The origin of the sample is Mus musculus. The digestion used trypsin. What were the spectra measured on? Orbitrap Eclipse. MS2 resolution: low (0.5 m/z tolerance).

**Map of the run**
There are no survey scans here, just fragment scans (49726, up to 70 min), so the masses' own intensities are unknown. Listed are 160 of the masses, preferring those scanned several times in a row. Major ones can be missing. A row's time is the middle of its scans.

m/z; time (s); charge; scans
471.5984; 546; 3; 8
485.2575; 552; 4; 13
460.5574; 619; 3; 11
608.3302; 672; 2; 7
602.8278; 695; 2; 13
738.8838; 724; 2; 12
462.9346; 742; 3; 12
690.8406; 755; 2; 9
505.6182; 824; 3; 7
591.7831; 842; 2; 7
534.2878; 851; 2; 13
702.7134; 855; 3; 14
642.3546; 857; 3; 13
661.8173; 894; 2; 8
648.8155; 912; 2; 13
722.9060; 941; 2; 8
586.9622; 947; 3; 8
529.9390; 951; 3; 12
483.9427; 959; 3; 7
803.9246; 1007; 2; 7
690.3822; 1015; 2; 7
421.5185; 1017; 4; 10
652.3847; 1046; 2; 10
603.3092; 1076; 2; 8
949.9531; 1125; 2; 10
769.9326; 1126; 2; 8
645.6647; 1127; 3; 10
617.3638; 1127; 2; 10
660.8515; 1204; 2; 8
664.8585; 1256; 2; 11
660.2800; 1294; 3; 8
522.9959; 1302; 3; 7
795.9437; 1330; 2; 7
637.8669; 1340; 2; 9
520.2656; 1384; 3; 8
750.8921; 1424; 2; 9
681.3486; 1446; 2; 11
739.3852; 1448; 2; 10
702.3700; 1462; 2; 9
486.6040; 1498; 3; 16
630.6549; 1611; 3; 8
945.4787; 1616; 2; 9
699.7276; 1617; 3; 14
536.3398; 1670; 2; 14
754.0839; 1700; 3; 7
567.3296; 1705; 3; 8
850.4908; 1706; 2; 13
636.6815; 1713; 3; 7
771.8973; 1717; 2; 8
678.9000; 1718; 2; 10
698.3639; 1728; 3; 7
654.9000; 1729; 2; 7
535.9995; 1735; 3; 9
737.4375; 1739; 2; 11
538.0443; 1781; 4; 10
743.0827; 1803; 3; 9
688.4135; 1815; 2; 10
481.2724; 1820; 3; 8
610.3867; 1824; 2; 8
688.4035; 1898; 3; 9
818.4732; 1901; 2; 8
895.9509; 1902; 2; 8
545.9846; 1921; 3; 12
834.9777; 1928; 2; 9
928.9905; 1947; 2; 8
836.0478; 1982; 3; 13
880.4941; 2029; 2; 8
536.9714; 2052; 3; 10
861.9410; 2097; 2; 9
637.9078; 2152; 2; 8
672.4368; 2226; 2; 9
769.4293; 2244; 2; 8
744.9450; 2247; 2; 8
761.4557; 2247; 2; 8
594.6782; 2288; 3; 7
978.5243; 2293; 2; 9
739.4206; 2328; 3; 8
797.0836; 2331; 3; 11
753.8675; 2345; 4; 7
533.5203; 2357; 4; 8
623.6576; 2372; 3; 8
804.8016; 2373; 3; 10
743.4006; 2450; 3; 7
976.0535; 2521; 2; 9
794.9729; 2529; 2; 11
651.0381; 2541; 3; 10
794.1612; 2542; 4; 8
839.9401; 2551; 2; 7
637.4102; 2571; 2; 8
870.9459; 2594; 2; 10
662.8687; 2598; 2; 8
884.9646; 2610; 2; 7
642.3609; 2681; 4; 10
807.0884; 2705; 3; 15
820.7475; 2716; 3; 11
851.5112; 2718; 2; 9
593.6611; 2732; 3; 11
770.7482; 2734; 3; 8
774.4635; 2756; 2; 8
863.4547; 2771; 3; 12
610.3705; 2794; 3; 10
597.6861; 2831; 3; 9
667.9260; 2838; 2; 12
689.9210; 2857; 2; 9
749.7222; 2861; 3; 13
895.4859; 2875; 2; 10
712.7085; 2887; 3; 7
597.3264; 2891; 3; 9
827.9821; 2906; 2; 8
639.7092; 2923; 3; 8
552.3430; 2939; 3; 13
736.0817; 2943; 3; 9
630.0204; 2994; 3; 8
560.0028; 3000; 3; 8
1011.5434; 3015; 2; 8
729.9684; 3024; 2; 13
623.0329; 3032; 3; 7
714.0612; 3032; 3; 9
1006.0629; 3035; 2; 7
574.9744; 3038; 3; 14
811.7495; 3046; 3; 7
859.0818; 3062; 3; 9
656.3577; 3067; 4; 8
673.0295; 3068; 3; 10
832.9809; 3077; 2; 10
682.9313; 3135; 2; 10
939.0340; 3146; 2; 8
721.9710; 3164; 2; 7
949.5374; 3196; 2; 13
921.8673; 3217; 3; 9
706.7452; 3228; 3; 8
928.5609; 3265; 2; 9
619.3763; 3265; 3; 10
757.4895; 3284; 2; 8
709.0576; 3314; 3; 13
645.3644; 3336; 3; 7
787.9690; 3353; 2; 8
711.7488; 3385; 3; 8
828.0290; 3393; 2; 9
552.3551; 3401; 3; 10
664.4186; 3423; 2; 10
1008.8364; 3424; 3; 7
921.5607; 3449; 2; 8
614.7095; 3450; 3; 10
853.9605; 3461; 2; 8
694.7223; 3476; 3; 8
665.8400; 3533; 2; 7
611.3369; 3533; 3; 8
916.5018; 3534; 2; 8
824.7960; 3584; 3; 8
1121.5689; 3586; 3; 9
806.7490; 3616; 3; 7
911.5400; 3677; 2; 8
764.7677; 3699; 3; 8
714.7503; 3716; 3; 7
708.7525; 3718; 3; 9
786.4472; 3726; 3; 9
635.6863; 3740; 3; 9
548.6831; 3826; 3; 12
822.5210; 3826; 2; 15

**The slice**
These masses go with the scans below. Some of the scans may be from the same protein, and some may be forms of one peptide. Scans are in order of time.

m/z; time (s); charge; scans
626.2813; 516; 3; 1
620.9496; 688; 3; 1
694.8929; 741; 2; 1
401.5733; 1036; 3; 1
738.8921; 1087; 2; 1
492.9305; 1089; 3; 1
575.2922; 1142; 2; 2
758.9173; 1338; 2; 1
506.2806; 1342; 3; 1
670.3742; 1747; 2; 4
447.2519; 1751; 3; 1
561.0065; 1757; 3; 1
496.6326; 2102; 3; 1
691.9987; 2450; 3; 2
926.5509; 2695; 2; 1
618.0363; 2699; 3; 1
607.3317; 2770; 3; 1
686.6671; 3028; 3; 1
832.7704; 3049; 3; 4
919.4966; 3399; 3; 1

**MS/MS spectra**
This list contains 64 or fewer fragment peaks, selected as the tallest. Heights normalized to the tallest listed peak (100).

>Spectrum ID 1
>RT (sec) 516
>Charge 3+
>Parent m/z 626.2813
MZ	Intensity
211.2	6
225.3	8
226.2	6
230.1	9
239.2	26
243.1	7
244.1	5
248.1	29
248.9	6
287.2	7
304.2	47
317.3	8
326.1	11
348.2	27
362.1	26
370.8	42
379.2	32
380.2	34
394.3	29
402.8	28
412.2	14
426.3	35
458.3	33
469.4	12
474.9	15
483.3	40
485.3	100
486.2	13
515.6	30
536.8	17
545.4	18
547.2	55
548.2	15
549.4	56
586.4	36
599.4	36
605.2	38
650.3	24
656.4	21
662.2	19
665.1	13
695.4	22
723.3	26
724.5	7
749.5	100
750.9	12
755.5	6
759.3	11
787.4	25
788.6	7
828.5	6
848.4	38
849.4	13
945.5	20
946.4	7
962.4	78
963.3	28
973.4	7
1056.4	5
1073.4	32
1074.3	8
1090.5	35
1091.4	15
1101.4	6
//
Explained peaks: 304.2 [y2 +ER] | 547.2 [y4 +NE] | 662.2 [y5 +D] | 749.5 [y6 +S] | 848.4 [y7 +V] | 962.4 [y8 +N] | 1090.5 [y9 +Q] | 665.1 [y11^2+ +TH] | 750.9 [y13^2+ +GD] | 549.4 [b3 +[TMT6plex]-M[Oxidation]GD] | 650.3 [b4 +T] | 787.4 [b5 +H] | 394.3 [b5^2+] | 458.3 [b6^2+ +Q] | 515.6 [b7^2+ +N] | 287.2 [y2-NH3] | 536.8 [y9-H2O^2+] | 599.4 [b9-H2O^2+] | 548.2 [y4 isotope] | 788.6 [b5 isotope] | 849.4 [y7 isotope] | 963.3 [y8 isotope] | 1091.4 [y9 isotope]
Shortlist:
#1 [TMT6plex]-M[Oxidation]GDTHQNVSDNEER (firm, 99%)

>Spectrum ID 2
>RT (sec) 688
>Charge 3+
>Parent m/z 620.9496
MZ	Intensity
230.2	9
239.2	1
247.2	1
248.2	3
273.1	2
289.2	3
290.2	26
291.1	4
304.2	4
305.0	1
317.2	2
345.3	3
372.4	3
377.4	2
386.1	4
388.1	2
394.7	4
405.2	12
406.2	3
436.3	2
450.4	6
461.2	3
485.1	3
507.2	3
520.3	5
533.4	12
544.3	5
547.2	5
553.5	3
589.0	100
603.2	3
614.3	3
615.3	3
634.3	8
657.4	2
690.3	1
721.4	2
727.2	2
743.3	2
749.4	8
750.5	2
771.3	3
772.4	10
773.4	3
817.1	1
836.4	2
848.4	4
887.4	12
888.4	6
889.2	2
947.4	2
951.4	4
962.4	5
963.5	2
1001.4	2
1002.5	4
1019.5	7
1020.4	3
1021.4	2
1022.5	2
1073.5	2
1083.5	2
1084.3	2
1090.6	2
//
Relative to scan 1, this peptide measures about 16.00 Da lighter. The peaks in common include that scan's y2, y4, y6, y7 and y8. Shifted by that mass, divided by the ion's charge: scan 1's b3 to 533.4, b4 to 634.3, b5 to 771.3, b7^2+ to 507.2.
Explained peaks: 304.2 [y2 +ER] | 547.2 [y4 +NE] | 749.4 [y6 +SD] | 848.4 [y7 +V] | 962.4 [y8 +N] | 614.3 [y10^2+ +HQ] | 533.4 [b3 +[TMT6plex]-MGD] | 634.3 [b4 +T] | 771.3 [b5 +H] | 507.2 [b7^2+ +QN] | 750.5 [y6 isotope] | 963.5 [y8 isotope]
Shortlist:
#1 [TMT6plex]-MGDTHQNVSDNEER (firm, 99%)

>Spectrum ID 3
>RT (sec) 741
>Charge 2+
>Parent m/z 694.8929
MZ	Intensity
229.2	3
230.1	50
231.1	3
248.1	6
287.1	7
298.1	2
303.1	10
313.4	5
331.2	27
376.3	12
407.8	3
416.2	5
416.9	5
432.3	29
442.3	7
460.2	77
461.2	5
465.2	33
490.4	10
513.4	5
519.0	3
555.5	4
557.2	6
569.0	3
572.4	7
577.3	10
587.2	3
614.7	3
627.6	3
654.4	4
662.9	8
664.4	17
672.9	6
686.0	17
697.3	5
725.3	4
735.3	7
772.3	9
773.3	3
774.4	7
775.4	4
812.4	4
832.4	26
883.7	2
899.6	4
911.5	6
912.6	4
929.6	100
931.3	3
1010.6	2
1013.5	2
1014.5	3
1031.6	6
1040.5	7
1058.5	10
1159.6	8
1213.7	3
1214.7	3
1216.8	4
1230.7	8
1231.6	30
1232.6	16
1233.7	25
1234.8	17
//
Explained peaks: 376.3 [y1 +K[TMT6plex]] | 490.4 [y2 +N] | 577.3 [y3 +S] | 664.4 [y4 +S] | 832.4 [y6 +PA] | 416.9 [y6^2+] | 929.6 [y7 +P] | 465.2 [y7^2+] | 1058.5 [y8 +E] | 331.2 [b1 +[TMT6plex]-T] | 460.2 [b2 +E] | 557.2 [b3 +P] | 654.4 [b4 +P] | 725.3 [b5 +A] | 812.4 [b6 +S] | 899.6 [b7 +S] | 1013.5 [b8 +N] | 911.5 [y7-H2O] | 1040.5 [y8-H2O] | 442.3 [b2-H2O] | 303.1 [a1] | 432.3 [a2] | 686.0 [p-H2O^2+] | 461.2 [b2 isotope]
Shortlist:
#1 [TMT6plex]-TEPPASSNK[TMT6plex] (firm, 99%)

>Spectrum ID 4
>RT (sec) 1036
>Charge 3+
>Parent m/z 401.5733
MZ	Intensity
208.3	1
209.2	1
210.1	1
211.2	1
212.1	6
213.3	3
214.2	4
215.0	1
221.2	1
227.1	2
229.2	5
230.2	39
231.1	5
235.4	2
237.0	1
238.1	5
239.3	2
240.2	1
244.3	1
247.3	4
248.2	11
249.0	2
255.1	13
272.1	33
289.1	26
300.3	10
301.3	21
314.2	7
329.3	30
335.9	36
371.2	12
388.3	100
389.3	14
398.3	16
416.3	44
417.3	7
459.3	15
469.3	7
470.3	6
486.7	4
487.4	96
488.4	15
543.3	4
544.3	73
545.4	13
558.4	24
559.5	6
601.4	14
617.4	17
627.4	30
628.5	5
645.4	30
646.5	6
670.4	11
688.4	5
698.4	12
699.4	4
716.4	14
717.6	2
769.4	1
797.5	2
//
Explained peaks: 289.1 [y2 +NR] | 388.3 [y3 +V] | 558.4 [y5 +AV] | 329.3 [b1 +[TMT6plex]-V] | 416.3 [b2 +S] | 544.3 [b4 +AG] | 645.4 [b5 +T] | 371.2 [y3-NH3] | 398.3 [b2-H2O] | 627.4 [b5-H2O] | 314.2 [b5-H2O^2+] | 301.3 [a1] | 459.3 [a3] | 487.4 [y4 or b3] | 716.4 [y7 or b6] | 389.3 [y3 isotope] | 417.3 [b2 isotope] | 545.4 [b4 isotope] | 559.5 [y5 isotope] | 628.5 [b5-H2O isotope] | 646.5 [b5 isotope]
Shortlist:
#1 [TMT6plex]-VSAGTAVVNR (firm, 99%)

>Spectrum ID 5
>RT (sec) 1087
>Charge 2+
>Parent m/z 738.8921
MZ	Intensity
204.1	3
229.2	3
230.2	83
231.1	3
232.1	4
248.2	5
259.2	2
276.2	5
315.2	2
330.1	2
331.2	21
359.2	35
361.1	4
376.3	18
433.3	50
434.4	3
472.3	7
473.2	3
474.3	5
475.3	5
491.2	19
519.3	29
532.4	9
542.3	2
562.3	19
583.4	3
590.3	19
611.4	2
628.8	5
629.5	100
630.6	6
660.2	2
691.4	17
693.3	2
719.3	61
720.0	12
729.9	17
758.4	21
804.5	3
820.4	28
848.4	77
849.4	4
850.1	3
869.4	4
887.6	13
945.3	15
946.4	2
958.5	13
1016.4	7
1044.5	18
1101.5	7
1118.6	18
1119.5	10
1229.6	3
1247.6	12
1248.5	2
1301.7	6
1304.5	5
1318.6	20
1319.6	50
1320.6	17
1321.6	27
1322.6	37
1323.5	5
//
Explained peaks: 376.3 [y1 +K[TMT6plex]] | 433.3 [y2 +G] | 532.4 [y3 +V] | 629.5 [y4 +P] | 315.2 [y4^2+] | 758.4 [y5 +E] | 887.6 [y6 +E] | 958.5 [y7 +A] | 1118.6 [y8 +C[Carbamidomethyl]] | 359.2 [b1 +[TMT6plex]-E] | 519.3 [b2 +C[Carbamidomethyl]] | 590.3 [b3 +A] | 719.3 [b4 +E] | 848.4 [b5 +E] | 945.3 [b6 +P] | 1044.5 [b7 +V] | 611.4 [y4-H2O] | 869.4 [y6-H2O] | 331.2 [a1] | 491.2 [a2] | 562.3 [a3] | 691.4 [a4] | 820.4 [a5] | 1016.4 [a7] | 729.9 [p-H2O^2+] | 434.4 [y2 isotope] | 630.6 [y4 isotope] | 849.4 [b5 isotope] | 946.4 [b6 isotope] | 1119.5 [y8 isotope]
Shortlist:
#1 [TMT6plex]-EC[Carbamidomethyl]AEEPVGK[TMT6plex] (firm, 99%)

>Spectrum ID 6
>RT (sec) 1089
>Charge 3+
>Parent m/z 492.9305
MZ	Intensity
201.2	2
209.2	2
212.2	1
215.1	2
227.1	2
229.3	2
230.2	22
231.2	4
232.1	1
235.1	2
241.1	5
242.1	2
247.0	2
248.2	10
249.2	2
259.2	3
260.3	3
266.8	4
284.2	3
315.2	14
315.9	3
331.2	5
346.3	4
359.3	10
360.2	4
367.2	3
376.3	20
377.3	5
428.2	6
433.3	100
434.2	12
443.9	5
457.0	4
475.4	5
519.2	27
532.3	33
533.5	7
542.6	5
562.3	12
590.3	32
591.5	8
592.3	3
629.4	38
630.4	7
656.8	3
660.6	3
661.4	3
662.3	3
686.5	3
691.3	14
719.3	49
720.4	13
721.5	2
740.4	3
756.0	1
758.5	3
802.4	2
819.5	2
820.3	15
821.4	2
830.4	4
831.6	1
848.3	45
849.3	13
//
Same neutral mass as scan 5, in a different charge state and at about the same time. Shared peaks include scan 5's b4, b5, y1, y2, y3, y4, y4^2+ and y5.
Explained peaks: 376.3 [y1 +K[TMT6plex]] | 433.3 [y2 +G] | 532.3 [y3 +V] | 629.4 [y4 +P] | 315.2 [y4^2+] | 758.5 [y5 +E] | 519.2 [b2 +[TMT6plex]-EC[Carbamidomethyl]] | 590.3 [b3 +A] | 719.3 [b4 +E] | 848.3 [b5 +E] | 830.4 [b5-H2O] | 331.2 [a1] | 562.3 [a3] | 691.3 [a4] | 820.3 [a5] | 359.3 [b1 or y1-NH3] | 377.3 [y1 isotope] | 434.2 [y2 isotope] | 533.5 [y3 isotope] | 591.5 [b3 isotope] | 630.4 [y4 isotope] | 720.4 [b4 isotope] | 849.3 [b5 isotope]
Shortlist:
#1 [TMT6plex]-EC[Carbamidomethyl]AEEPVGK[TMT6plex] (firm, 99%)

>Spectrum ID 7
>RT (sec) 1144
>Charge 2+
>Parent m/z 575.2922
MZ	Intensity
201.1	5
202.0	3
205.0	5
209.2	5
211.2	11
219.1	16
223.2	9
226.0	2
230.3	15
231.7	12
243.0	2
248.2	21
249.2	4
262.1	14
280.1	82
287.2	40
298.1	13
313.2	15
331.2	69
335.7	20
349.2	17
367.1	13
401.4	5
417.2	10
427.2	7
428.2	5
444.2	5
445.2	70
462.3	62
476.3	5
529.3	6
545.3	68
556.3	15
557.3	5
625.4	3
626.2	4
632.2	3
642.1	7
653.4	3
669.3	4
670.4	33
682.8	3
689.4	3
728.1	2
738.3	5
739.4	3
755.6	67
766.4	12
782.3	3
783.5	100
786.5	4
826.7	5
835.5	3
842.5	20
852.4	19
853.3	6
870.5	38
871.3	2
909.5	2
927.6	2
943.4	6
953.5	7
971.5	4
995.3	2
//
Explained peaks: 280.1 [y2 +TC[Carbamidomethyl]] | 367.1 [y3 +S] | 331.2 [b1 +[TMT6plex]-T] | 445.2 [b2 +N] | 670.4 [b4 +QP] | 783.5 [b5 +L] | 870.5 [b6 +S] | 971.5 [b7 +T] | 262.1 [y2-H2O] | 427.2 [b2-H2O] | 556.3 [b3-NH3] | 653.4 [b4-NH3] | 766.4 [b5-NH3] | 852.4 [b6-H2O] | 953.5 [b7-H2O] | 417.2 [a2] | 545.3 [a3] | 842.5 [a6] | 557.3 [b3-NH3 isotope] | 853.3 [b6-H2O isotope] | 871.3 [b6 isotope]
Shortlist:
#1 [TMT6plex]-TNQPLSTC[Carbamidomethyl] (firm, 99%)

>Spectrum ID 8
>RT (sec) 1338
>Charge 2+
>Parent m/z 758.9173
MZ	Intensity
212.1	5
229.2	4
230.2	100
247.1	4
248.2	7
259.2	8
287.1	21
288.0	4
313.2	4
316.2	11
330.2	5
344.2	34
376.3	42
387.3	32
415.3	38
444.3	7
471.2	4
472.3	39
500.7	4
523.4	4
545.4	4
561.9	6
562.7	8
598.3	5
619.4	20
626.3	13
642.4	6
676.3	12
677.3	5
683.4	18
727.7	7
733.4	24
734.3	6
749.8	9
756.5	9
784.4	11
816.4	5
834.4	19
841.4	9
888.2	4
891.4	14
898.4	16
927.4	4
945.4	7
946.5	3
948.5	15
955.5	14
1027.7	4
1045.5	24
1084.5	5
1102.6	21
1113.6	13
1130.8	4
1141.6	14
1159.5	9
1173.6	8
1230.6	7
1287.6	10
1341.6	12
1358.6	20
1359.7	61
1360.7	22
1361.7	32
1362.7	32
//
Explained peaks: 376.3 [y1 +K[TMT6plex]] | 619.4 [y3 +GW] | 676.3 [y4 +G] | 733.4 [y5 +G] | 834.4 [y6 +T] | 891.4 [y7 +G] | 948.5 [y8 +G] | 1045.5 [y9 +P] | 523.4 [y9^2+] | 1102.6 [y10 +G] | 1173.6 [y11 +A] | 1230.6 [y12 +G] | 287.1 [b1 +[TMT6plex]-G] | 344.2 [b2 +G] | 415.3 [b3 +A] | 472.3 [b4 +G] | 626.3 [b6 +PG] | 683.4 [b7 +G] | 784.4 [b8 +T] | 841.4 [b9 +G] | 898.4 [b10 +G] | 955.5 [b11 +G] | 1141.6 [b12 +W] | 545.4 [y2-NH3] | 816.4 [y6-H2O] | 1027.7 [y9-H2O] | 1084.5 [y10-H2O] | 259.2 [a1] | 316.2 [a2] | 387.3 [a3] | 444.3 [a4] | 598.3 [a6] | 1113.6 [a12] | 749.8 [p-H2O^2+] | 677.3 [y4 isotope] | 734.3 [y5 isotope]
Shortlist:
#1 [TMT6plex]-GGAGPGGTGGGWK[TMT6plex] (firm, 99%)

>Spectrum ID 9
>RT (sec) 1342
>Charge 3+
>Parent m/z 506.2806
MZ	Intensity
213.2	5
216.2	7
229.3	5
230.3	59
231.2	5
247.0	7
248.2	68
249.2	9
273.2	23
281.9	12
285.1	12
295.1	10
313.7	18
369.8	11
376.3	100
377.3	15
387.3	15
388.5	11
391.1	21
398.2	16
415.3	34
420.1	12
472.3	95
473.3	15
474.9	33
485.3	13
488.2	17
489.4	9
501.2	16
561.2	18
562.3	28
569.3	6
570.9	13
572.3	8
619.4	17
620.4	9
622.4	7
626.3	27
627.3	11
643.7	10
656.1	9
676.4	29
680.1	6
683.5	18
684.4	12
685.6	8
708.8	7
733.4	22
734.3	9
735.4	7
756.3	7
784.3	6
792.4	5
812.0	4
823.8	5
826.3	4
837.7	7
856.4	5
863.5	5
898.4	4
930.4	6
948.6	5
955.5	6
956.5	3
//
Same neutral mass as scan 8, at another charge and at about the same time. Recurring here: scan 8's b8, b10, b11, y1, y3, y4, y5 and y8.
Explained peaks: 376.3 [y1 +K[TMT6plex]] | 562.3 [y2 +W] | 281.9 [y2^2+] | 619.4 [y3 +G] | 676.4 [y4 +G] | 733.4 [y5 +G] | 948.6 [y8 +GGT] | 474.9 [y8^2+] | 415.3 [b3 +[TMT6plex]-GGA] | 472.3 [b4 +G] | 569.3 [b5 +P] | 626.3 [b6 +G] | 313.7 [b6^2+] | 683.5 [b7 +G] | 784.3 [b8 +T] | 898.4 [b10 +GG] | 955.5 [b11 +G] | 387.3 [a3] | 377.3 [y1 isotope] | 473.3 [b4 isotope] | 620.4 [y3 isotope] | 627.3 [b6 isotope] | 734.3 [y5 isotope] | 956.5 [b11 isotope]
Shortlist:
#1 [TMT6plex]-GGAGPGGTGGGWK[TMT6plex] (firm, 99%)

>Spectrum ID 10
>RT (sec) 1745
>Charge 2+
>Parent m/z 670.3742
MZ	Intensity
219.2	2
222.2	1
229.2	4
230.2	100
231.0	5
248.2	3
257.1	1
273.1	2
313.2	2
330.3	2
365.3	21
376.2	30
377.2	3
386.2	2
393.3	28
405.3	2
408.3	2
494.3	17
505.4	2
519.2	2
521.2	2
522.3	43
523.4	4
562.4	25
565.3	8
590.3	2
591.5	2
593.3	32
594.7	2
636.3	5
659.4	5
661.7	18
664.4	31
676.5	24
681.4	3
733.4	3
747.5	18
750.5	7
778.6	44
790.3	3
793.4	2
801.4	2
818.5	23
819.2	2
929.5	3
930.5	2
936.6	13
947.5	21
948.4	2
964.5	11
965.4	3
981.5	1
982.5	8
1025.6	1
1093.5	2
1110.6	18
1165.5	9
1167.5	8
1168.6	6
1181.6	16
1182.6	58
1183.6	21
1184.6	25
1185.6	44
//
Explained peaks: 376.2 [y1 +K[TMT6plex]] | 562.4 [y2 +W] | 676.5 [y3 +N] | 747.5 [y4 +A] | 818.5 [y5 +A] | 393.3 [b1 +[TMT6plex]-Y] | 522.3 [b2 +E] | 593.3 [b3 +A] | 664.4 [b4 +A] | 778.6 [b5 +N] | 964.5 [b6 +W] | 659.4 [y3-NH3] | 929.5 [y6-H2O] | 365.3 [a1] | 494.3 [a2] | 565.3 [a3] | 636.3 [a4] | 750.5 [a5] | 947.5 [y6 or b6-NH3] | 661.7 [p-H2O^2+] | 377.2 [y1 isotope] | 523.4 [b2 isotope] | 965.4 [b6 isotope]
Shortlist:
#1 [TMT6plex]-YEAANWK[TMT6plex] (firm, 99%)

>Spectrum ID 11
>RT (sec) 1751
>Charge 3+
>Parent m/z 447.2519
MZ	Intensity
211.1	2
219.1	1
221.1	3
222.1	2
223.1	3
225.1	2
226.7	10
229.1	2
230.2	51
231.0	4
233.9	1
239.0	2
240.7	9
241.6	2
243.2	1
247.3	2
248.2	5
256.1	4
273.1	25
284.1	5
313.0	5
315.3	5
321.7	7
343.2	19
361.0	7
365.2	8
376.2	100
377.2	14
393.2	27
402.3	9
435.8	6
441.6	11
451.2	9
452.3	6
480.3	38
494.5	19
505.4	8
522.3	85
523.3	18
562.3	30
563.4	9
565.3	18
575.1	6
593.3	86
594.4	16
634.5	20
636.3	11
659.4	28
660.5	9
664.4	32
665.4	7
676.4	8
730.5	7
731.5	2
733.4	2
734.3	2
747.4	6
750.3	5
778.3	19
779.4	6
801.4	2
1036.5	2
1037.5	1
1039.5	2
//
Same neutral mass as scan 10, at another charge and at about the same time. The peaks in common include scan 10's b2, b3, b4, b5, y1, y2, y3 and y4.
Explained peaks: 376.2 [y1 +K[TMT6plex]] | 562.3 [y2 +W] | 676.4 [y3 +N] | 747.4 [y4 +A] | 393.2 [b1 +[TMT6plex]-Y] | 522.3 [b2 +E] | 593.3 [b3 +A] | 664.4 [b4 +A] | 778.3 [b5 +N] | 659.4 [y3-NH3] | 801.4 [y5-NH3] | 365.2 [a1] | 565.3 [a3] | 377.2 [y1 isotope] | 523.3 [b2 isotope] | 563.4 [y2 isotope] | 594.4 [b3 isotope] | 660.5 [y3-NH3 isotope] | 665.4 [b4 isotope] | 779.4 [b5 isotope]
Shortlist:
#1 [TMT6plex]-YEAANWK[TMT6plex] (firm, 99%)

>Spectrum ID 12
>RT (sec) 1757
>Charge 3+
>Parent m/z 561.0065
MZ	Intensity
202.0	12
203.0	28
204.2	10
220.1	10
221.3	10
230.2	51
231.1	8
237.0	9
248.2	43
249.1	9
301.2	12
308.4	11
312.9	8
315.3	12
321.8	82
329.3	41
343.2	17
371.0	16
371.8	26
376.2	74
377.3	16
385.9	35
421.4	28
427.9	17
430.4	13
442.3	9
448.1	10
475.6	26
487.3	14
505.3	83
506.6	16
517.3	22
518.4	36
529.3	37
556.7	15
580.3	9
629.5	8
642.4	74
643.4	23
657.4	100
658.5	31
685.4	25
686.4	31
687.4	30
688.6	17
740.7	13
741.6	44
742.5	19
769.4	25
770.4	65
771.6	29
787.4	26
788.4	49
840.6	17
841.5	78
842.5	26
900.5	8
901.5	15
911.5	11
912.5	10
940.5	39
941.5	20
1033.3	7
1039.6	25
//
Explained peaks: 376.2 [y1 +K[TMT6plex]] | 505.3 [y2 +E] | 642.4 [y3 +H] | 321.8 [y3^2+] | 741.6 [y4 +V] | 840.6 [y5 +V] | 911.5 [y6 +A] | 343.2 [b1 +[TMT6plex]-L] | 529.3 [b3 +GE] | 657.4 [b4 +Q] | 770.4 [b5 +I] | 385.9 [b5^2+] | 841.5 [b6 +A] | 940.5 [b7 +V] | 1039.6 [b8 +V] | 487.3 [y2-H2O] | 312.9 [y3-H2O^2+] | 315.3 [a1] | 377.3 [y1 isotope] | 643.4 [y3 isotope] | 658.5 [b4 isotope] | 742.5 [y4 isotope] | 842.5 [b6 isotope] | 941.5 [b7 isotope]
Shortlist:
#1 [TMT6plex]-LGEQIAVVHEK[TMT6plex] (firm, 99%)

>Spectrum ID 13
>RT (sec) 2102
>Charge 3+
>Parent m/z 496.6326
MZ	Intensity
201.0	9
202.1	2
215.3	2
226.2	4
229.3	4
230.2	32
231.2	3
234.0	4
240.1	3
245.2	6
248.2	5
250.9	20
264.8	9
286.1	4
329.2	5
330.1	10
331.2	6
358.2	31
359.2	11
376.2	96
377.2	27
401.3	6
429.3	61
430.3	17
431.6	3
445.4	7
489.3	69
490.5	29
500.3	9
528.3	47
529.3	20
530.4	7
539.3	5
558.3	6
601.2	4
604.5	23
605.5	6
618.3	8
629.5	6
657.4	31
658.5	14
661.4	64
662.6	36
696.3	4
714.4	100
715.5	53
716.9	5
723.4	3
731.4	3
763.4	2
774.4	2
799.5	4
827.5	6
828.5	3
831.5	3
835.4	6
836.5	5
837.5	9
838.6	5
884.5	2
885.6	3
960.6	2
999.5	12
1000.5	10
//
Explained peaks: 376.2 [y1 +K[TMT6plex]] | 489.3 [y2 +L] | 245.2 [y2^2+] | 604.5 [y3 +D] | 661.4 [y4 +G] | 774.4 [y5 +L] | 831.5 [y6 +G] | 960.6 [y7 +E] | 429.3 [b2 +[TMT6plex]-QA] | 528.3 [b3 +V] | 264.8 [b3^2+] | 657.4 [b4 +E] | 714.4 [b5 +G] | 827.5 [b6 +L] | 884.5 [b7 +G] | 999.5 [b8 +D] | 401.3 [a2] | 500.3 [b8^2+ or a3] | 377.2 [y1 isotope] | 430.3 [b2 isotope] | 529.3 [b3 isotope] | 605.5 [y3 isotope] | 658.5 [b4 isotope] | 715.5 [b5 isotope] | 828.5 [b6 isotope]
Shortlist:
#1 [TMT6plex]-QAVEGLGDLK[TMT6plex] (firm, 99%)

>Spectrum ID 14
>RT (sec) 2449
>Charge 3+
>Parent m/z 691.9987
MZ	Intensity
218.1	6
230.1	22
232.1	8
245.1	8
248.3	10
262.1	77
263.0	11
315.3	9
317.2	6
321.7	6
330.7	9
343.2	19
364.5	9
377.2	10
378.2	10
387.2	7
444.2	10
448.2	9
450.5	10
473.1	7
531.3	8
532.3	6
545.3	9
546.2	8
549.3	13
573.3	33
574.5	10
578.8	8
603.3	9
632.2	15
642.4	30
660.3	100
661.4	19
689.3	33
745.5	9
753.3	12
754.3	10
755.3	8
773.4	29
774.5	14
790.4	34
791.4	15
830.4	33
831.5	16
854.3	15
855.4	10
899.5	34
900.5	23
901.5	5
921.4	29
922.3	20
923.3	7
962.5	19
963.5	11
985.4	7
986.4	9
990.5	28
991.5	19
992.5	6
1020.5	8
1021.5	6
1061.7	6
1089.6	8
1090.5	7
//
Explained peaks: 262.1 [y2 +SR] | 377.2 [y3 +D] | 448.2 [y4 +A] | 549.3 [y5 +T] | 753.3 [y7 +GM[Oxidation]] | 854.3 [y8 +T] | 985.4 [y9 +M] | 343.2 [b1 +[TMT6plex]-I] | 444.2 [b2 +T] | 573.3 [b3 +E] | 660.3 [b4 +S] | 773.4 [b5 +I] | 387.2 [b5^2+] | 830.4 [b6 +G] | 990.5 [b7 +C[Carbamidomethyl]] | 1089.6 [b8 +V] | 245.1 [y2-NH3] | 531.3 [y5-H2O] | 315.3 [a1] | 962.5 [a7] | 545.3 [a3 or b8^2+] | 642.4 [b4-H2O or y12-H2O^2+] | 574.5 [b3 isotope] | 774.5 [b5 isotope] | 831.5 [b6 isotope] | 855.4 [y8 isotope] | 991.5 [b7 isotope] | 1090.5 [b8 isotope]
Shortlist:
#1 [TMT6plex]-ITESIGC[Carbamidomethyl]VMTGM[Oxidation]TADSR (firm, 99%)

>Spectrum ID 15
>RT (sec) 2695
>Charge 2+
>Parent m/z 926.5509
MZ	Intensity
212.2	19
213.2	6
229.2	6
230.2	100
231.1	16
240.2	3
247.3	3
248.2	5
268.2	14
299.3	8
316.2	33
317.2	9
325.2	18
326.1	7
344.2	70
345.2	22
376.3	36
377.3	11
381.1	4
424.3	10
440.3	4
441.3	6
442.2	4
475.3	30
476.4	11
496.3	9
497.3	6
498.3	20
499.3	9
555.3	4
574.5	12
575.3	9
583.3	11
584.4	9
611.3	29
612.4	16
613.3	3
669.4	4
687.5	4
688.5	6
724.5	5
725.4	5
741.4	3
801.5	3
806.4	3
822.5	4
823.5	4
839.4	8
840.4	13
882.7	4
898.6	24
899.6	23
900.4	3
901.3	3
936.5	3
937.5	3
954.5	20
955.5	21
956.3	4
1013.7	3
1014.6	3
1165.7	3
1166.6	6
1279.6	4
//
Explained peaks: 376.3 [y1 +K[TMT6plex]] | 475.3 [y2 +V] | 574.5 [y3 +V] | 687.5 [y4 +L] | 801.5 [y5 +N] | 898.6 [y6 +P] | 1013.7 [y7 +D] | 344.2 [b1 +[TMT6plex]-N] | 441.3 [b2 +P] | 498.3 [b3 +G] | 611.3 [b4 +L] | 724.5 [b5 +L] | 839.4 [b6 +D] | 954.5 [b7 +D] | 1165.7 [b9 +PN] | 424.3 [b2-NH3] | 822.5 [b6-NH3] | 936.5 [b7-H2O] | 316.2 [a1] | 583.3 [a4] | 377.3 [y1 isotope] | 476.4 [y2 isotope] | 499.3 [b3 isotope] | 612.4 [b4 isotope]
Shortlist:
#1 [TMT6plex]-NPGLLDDPNLVVK[TMT6plex] (firm, 99%)

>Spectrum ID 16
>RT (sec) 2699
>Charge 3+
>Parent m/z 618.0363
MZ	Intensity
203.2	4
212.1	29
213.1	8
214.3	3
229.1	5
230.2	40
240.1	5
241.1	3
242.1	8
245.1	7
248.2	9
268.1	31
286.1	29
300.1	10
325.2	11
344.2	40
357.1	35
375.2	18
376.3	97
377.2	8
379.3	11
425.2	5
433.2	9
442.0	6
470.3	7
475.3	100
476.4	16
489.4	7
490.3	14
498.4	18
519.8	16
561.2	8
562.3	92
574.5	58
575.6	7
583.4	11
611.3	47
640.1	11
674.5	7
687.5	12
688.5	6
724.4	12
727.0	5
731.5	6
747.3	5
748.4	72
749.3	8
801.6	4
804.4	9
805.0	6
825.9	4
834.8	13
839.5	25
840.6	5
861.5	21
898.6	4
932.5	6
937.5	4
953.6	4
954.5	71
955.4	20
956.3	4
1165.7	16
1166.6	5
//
Same neutral mass as scan 15, at another charge and at about the same time. The peaks in common include that scan's b7, b9, y1, y2, y3, y4, y5 and y6.
Explained peaks: 376.3 [y1 +K[TMT6plex]] | 475.3 [y2 +V] | 574.5 [y3 +V] | 687.5 [y4 +L] | 801.6 [y5 +N] | 898.6 [y6 +P] | 344.2 [b1 +[TMT6plex]-N] | 611.3 [b4 +PGL] | 724.4 [b5 +L] | 839.5 [b6 +D] | 954.5 [b7 +D] | 1165.7 [b9 +PN] | 640.1 [b10^2+ +L] | 937.5 [b7-NH3] | 470.3 [a3] | 498.4 [b3 or y7-H2O^2+] | 583.4 [b9^2+ or a4] | 377.2 [y1 isotope] | 476.4 [y2 isotope] | 575.6 [y3 isotope] | 688.5 [y4 isotope] | 840.6 [b6 isotope] | 955.4 [b7 isotope] | 1166.6 [b9 isotope]
Shortlist:
#1 [TMT6plex]-NPGLLDDPNLVVK[TMT6plex] (firm, 99%)

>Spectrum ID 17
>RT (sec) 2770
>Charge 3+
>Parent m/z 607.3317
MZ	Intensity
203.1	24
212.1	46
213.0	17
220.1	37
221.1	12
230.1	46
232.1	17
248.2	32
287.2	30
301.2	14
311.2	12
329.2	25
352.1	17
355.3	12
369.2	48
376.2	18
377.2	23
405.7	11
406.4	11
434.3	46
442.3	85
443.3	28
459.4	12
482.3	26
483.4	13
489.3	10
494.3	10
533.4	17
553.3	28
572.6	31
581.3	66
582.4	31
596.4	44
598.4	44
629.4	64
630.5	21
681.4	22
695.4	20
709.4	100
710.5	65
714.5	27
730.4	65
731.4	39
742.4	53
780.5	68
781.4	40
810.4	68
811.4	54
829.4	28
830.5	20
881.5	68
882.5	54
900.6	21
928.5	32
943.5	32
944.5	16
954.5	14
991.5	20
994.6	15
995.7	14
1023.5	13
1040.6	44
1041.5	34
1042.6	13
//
Explained peaks: 232.1 [y2 +GR] | 369.2 [y3 +H] | 482.3 [y4 +L] | 629.4 [y5 +F] | 730.4 [y6 +T] | 829.4 [y7 +V] | 943.5 [y8 +N] | 1040.6 [y9 +P] | 377.2 [b1 +[TMT6plex]-F] | 434.3 [b2 +G] | 581.3 [b3 +F] | 709.4 [b4 +Q] | 780.5 [b5 +A] | 991.5 [b7 +PN] | 596.4 [b9^2+ +VT] | 352.1 [y3-NH3] | 1023.5 [y9-NH3] | 553.3 [a3] | 681.4 [a4] | 406.4 [y7-H2O^2+ or a2] | 582.4 [b3 isotope] | 630.5 [y5 isotope] | 731.4 [y6 isotope] | 781.4 [b5 isotope] | 944.5 [y8 isotope] | 1041.5 [y9 isotope]
Shortlist:
#1 [TMT6plex]-FGFQAPNVTFLHGR (firm, 99%)

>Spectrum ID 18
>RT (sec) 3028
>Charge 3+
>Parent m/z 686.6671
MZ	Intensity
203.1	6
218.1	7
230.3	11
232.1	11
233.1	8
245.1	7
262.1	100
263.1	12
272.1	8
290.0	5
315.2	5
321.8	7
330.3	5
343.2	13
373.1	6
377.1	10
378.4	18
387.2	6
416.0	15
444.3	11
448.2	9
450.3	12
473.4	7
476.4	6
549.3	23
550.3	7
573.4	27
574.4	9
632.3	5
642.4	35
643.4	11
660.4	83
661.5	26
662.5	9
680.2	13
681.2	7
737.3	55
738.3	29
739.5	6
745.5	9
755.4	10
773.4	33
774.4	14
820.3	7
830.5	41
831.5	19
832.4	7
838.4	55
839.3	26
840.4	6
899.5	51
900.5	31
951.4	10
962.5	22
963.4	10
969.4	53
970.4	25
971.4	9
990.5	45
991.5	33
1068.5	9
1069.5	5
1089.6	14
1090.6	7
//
Relative to scan 14, the neutral mass is about 15.99 Da lighter. The peaks in common include that scan's b5^2+, b6, b7, b8, y2, y3, y4 and y5. Moved by the same mass: that scan's y7 to 737.3, y8 to 838.4, y9 to 969.4.
Explained peaks: 262.1 [y2 +SR] | 377.1 [y3 +D] | 448.2 [y4 +A] | 549.3 [y5 +T] | 680.2 [y6 +M] | 737.3 [y7 +G] | 838.4 [y8 +T] | 969.4 [y9 +M] | 1068.5 [y10 +V] | 343.2 [b1 +[TMT6plex]-I] | 444.3 [b2 +T] | 573.4 [b3 +E] | 660.4 [b4 +S] | 773.4 [b5 +I] | 387.2 [b5^2+] | 830.5 [b6 +G] | 990.5 [b7 +C[Carbamidomethyl]] | 1089.6 [b8 +V] | 245.1 [y2-NH3] | 820.3 [y8-H2O] | 951.4 [y9-H2O] | 642.4 [b4-H2O] | 315.2 [a1] | 632.3 [a4] | 745.5 [a5] | 962.5 [a7] | 755.4 [b12^2+ or b5-H2O] | 550.3 [y5 isotope] | 574.4 [b3 isotope] | 681.2 [y6 isotope] | 738.3 [y7 isotope] | 774.4 [b5 isotope] | 831.5 [b6 isotope] | 839.3 [y8 isotope] | 970.4 [y9 isotope] | 991.5 [b7 isotope] | 1069.5 [y10 isotope] | 1090.6 [b8 isotope]
Shortlist:
#1 [TMT6plex]-ITESIGC[Carbamidomethyl]VMTGMTADSR (firm, 99%)

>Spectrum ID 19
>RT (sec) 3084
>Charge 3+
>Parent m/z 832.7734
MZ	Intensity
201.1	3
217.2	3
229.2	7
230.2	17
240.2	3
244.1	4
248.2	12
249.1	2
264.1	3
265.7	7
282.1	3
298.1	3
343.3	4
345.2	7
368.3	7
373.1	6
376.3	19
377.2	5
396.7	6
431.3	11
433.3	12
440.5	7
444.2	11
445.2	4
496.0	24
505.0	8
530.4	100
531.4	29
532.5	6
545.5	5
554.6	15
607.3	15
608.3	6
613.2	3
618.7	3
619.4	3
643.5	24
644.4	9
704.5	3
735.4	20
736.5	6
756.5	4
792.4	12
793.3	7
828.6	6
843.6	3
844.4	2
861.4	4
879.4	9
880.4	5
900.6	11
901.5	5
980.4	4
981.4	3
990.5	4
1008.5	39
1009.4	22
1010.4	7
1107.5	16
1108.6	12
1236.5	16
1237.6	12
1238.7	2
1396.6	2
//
Explained peaks: 376.3 [y1 +K[TMT6plex]] | 433.3 [y2 +G] | 217.2 [y2^2+] | 530.4 [y3 +P] | 265.7 [y3^2+] | 643.5 [y4 +L] | 756.5 [y5 +L] | 843.6 [y6 +S] | 900.6 [y7 +G] | 345.2 [b1 +[TMT6plex]-D] | 444.2 [b2 +V] | 607.3 [b3 +Y] | 735.4 [b4 +Q] | 792.4 [b5 +G] | 879.4 [b6 +S] | 1008.5 [b7 +E] | 1107.5 [b8 +V] | 1236.5 [b9 +E] | 618.7 [b9^2+] | 1396.6 [b10 +C[Carbamidomethyl]] | 861.4 [b6-H2O] | 990.5 [b7-H2O] | 980.4 [a7] | 377.2 [y1 isotope] | 445.2 [b2 isotope] | 531.4 [y3 isotope] | 608.3 [b3 isotope] | 644.4 [y4 isotope] | 736.5 [b4 isotope] | 793.3 [b5 isotope] | 880.4 [b6 isotope] | 901.5 [y7 isotope] | 1009.4 [b7 isotope] | 1108.6 [b8 isotope] | 1237.6 [b9 isotope]
Shortlist:
#1 [TMT6plex]-DVYQGSEVEC[Carbamidomethyl]TVGSLLPGK[TMT6plex] (firm, 99%)

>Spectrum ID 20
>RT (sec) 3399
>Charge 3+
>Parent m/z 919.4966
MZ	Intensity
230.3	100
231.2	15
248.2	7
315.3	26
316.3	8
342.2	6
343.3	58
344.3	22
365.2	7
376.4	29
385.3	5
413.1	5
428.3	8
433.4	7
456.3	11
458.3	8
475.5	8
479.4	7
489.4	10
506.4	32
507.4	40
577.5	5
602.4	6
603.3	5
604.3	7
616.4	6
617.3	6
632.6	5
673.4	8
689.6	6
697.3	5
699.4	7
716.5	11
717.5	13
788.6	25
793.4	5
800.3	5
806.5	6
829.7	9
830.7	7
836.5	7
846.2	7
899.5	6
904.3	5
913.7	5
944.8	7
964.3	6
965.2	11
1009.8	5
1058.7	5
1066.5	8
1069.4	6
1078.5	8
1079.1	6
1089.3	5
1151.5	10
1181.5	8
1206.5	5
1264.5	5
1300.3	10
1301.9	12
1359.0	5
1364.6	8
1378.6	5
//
Explained peaks: 376.4 [y1 +K[TMT6plex]] | 489.4 [y2 +L] | 602.4 [y3 +L] | 716.5 [y4 +N] | 829.7 [y5 +I] | 944.8 [y6 +D] | 1058.7 [y7 +N] | 788.6 [y9^2+ +C[Carbamidomethyl]K[TMT6plex]] | 846.2 [y10^2+ +D] | 1151.5 [y15^2+] | 343.3 [b1 +[TMT6plex]-L] | 456.3 [b2 +I] | 616.4 [b3 +C[Carbamidomethyl]] | 673.4 [b4 +G] | 1066.5 [b7 +FMD] | 1181.5 [b8 +D] | 315.3 [a1] | 428.3 [a2]
Shortlist:
#1 [TMT6plex]-LIC[Carbamidomethyl]GFMDDC[Carbamidomethyl]K[TMT6plex]NDINLLK[TMT6plex] (firm, 99%)

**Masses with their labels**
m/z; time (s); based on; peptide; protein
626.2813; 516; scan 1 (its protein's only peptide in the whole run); [TMT6plex]-M[Oxidation]GDTHQNVSDNEER; Trim21 (rests on one peptide)
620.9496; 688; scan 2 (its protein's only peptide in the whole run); [TMT6plex]-MGDTHQNVSDNEER; Trim21 (rests on one peptide)
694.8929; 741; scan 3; [TMT6plex]-TEPPASSNK[TMT6plex]; Fndc3a
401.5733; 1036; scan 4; [TMT6plex]-VSAGTAVVNR; Psmb9
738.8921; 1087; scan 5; [TMT6plex]-EC[Carbamidomethyl]AEEPVGK[TMT6plex]; Glg1
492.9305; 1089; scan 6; [TMT6plex]-EC[Carbamidomethyl]AEEPVGK[TMT6plex]; Glg1
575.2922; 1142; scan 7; [TMT6plex]-TNQPLSTC[Carbamidomethyl]; Hars1
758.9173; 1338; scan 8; [TMT6plex]-GGAGPGGTGGGWK[TMT6plex]; Glg1
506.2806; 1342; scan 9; [TMT6plex]-GGAGPGGTGGGWK[TMT6plex]; Glg1
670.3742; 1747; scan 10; [TMT6plex]-YEAANWK[TMT6plex]; Psma6
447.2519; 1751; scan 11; [TMT6plex]-YEAANWK[TMT6plex]; Psma6
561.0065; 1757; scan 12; [TMT6plex]-LGEQIAVVHEK[TMT6plex]; Utrn
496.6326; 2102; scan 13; [TMT6plex]-QAVEGLGDLK[TMT6plex]; Hars1
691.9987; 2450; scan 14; [TMT6plex]-ITESIGC[Carbamidomethyl]VMTGM[Oxidation]TADSR; Psma6
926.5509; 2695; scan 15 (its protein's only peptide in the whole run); [TMT6plex]-NPGLLDDPNLVVK[TMT6plex]; Lpin3 (rests on one peptide)
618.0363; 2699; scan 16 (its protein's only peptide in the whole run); [TMT6plex]-NPGLLDDPNLVVK[TMT6plex]; Lpin3 (rests on one peptide)
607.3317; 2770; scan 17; [TMT6plex]-FGFQAPNVTFLHGR; As3mt
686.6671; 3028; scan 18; [TMT6plex]-ITESIGC[Carbamidomethyl]VMTGMTADSR; Psma6
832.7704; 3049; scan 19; [TMT6plex]-DVYQGSEVEC[Carbamidomethyl]TVGSLLPGK[TMT6plex]; Fndc3a
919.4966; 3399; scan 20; [TMT6plex]-LIC[Carbamidomethyl]GFMDDC[Carbamidomethyl]K[TMT6plex]NDINLLK[TMT6plex]; Glg1

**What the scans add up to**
- Scans 3 and 19: 2 peptides of Fibronectin type-III domain-containing protein 3A (Fndc3a, Q8BX90). These scans cover residues 711-729 and 1148-1156 of its 1198 residues.
- Scans 5, 6, 8, 9 and 20: 3 peptides of Golgi apparatus protein 1 (Glg1, Q61543). These scans cover residues 95-107, 185-193 and 229-245 of its 1175 residues.
- Scans 7 and 13: 2 peptides of Histidine--tRNA ligase, cytoplasmic (Hars1, Q61035). These scans cover residues 294-303 and 502-509 of its 509 residues.
- Scans 10, 11, 14 and 18: 2 peptides of Proteasome subunit alpha type-6 (Psma6, Q9QUM9). These scans cover residues 72-88 and 96-102 of its 246 residues.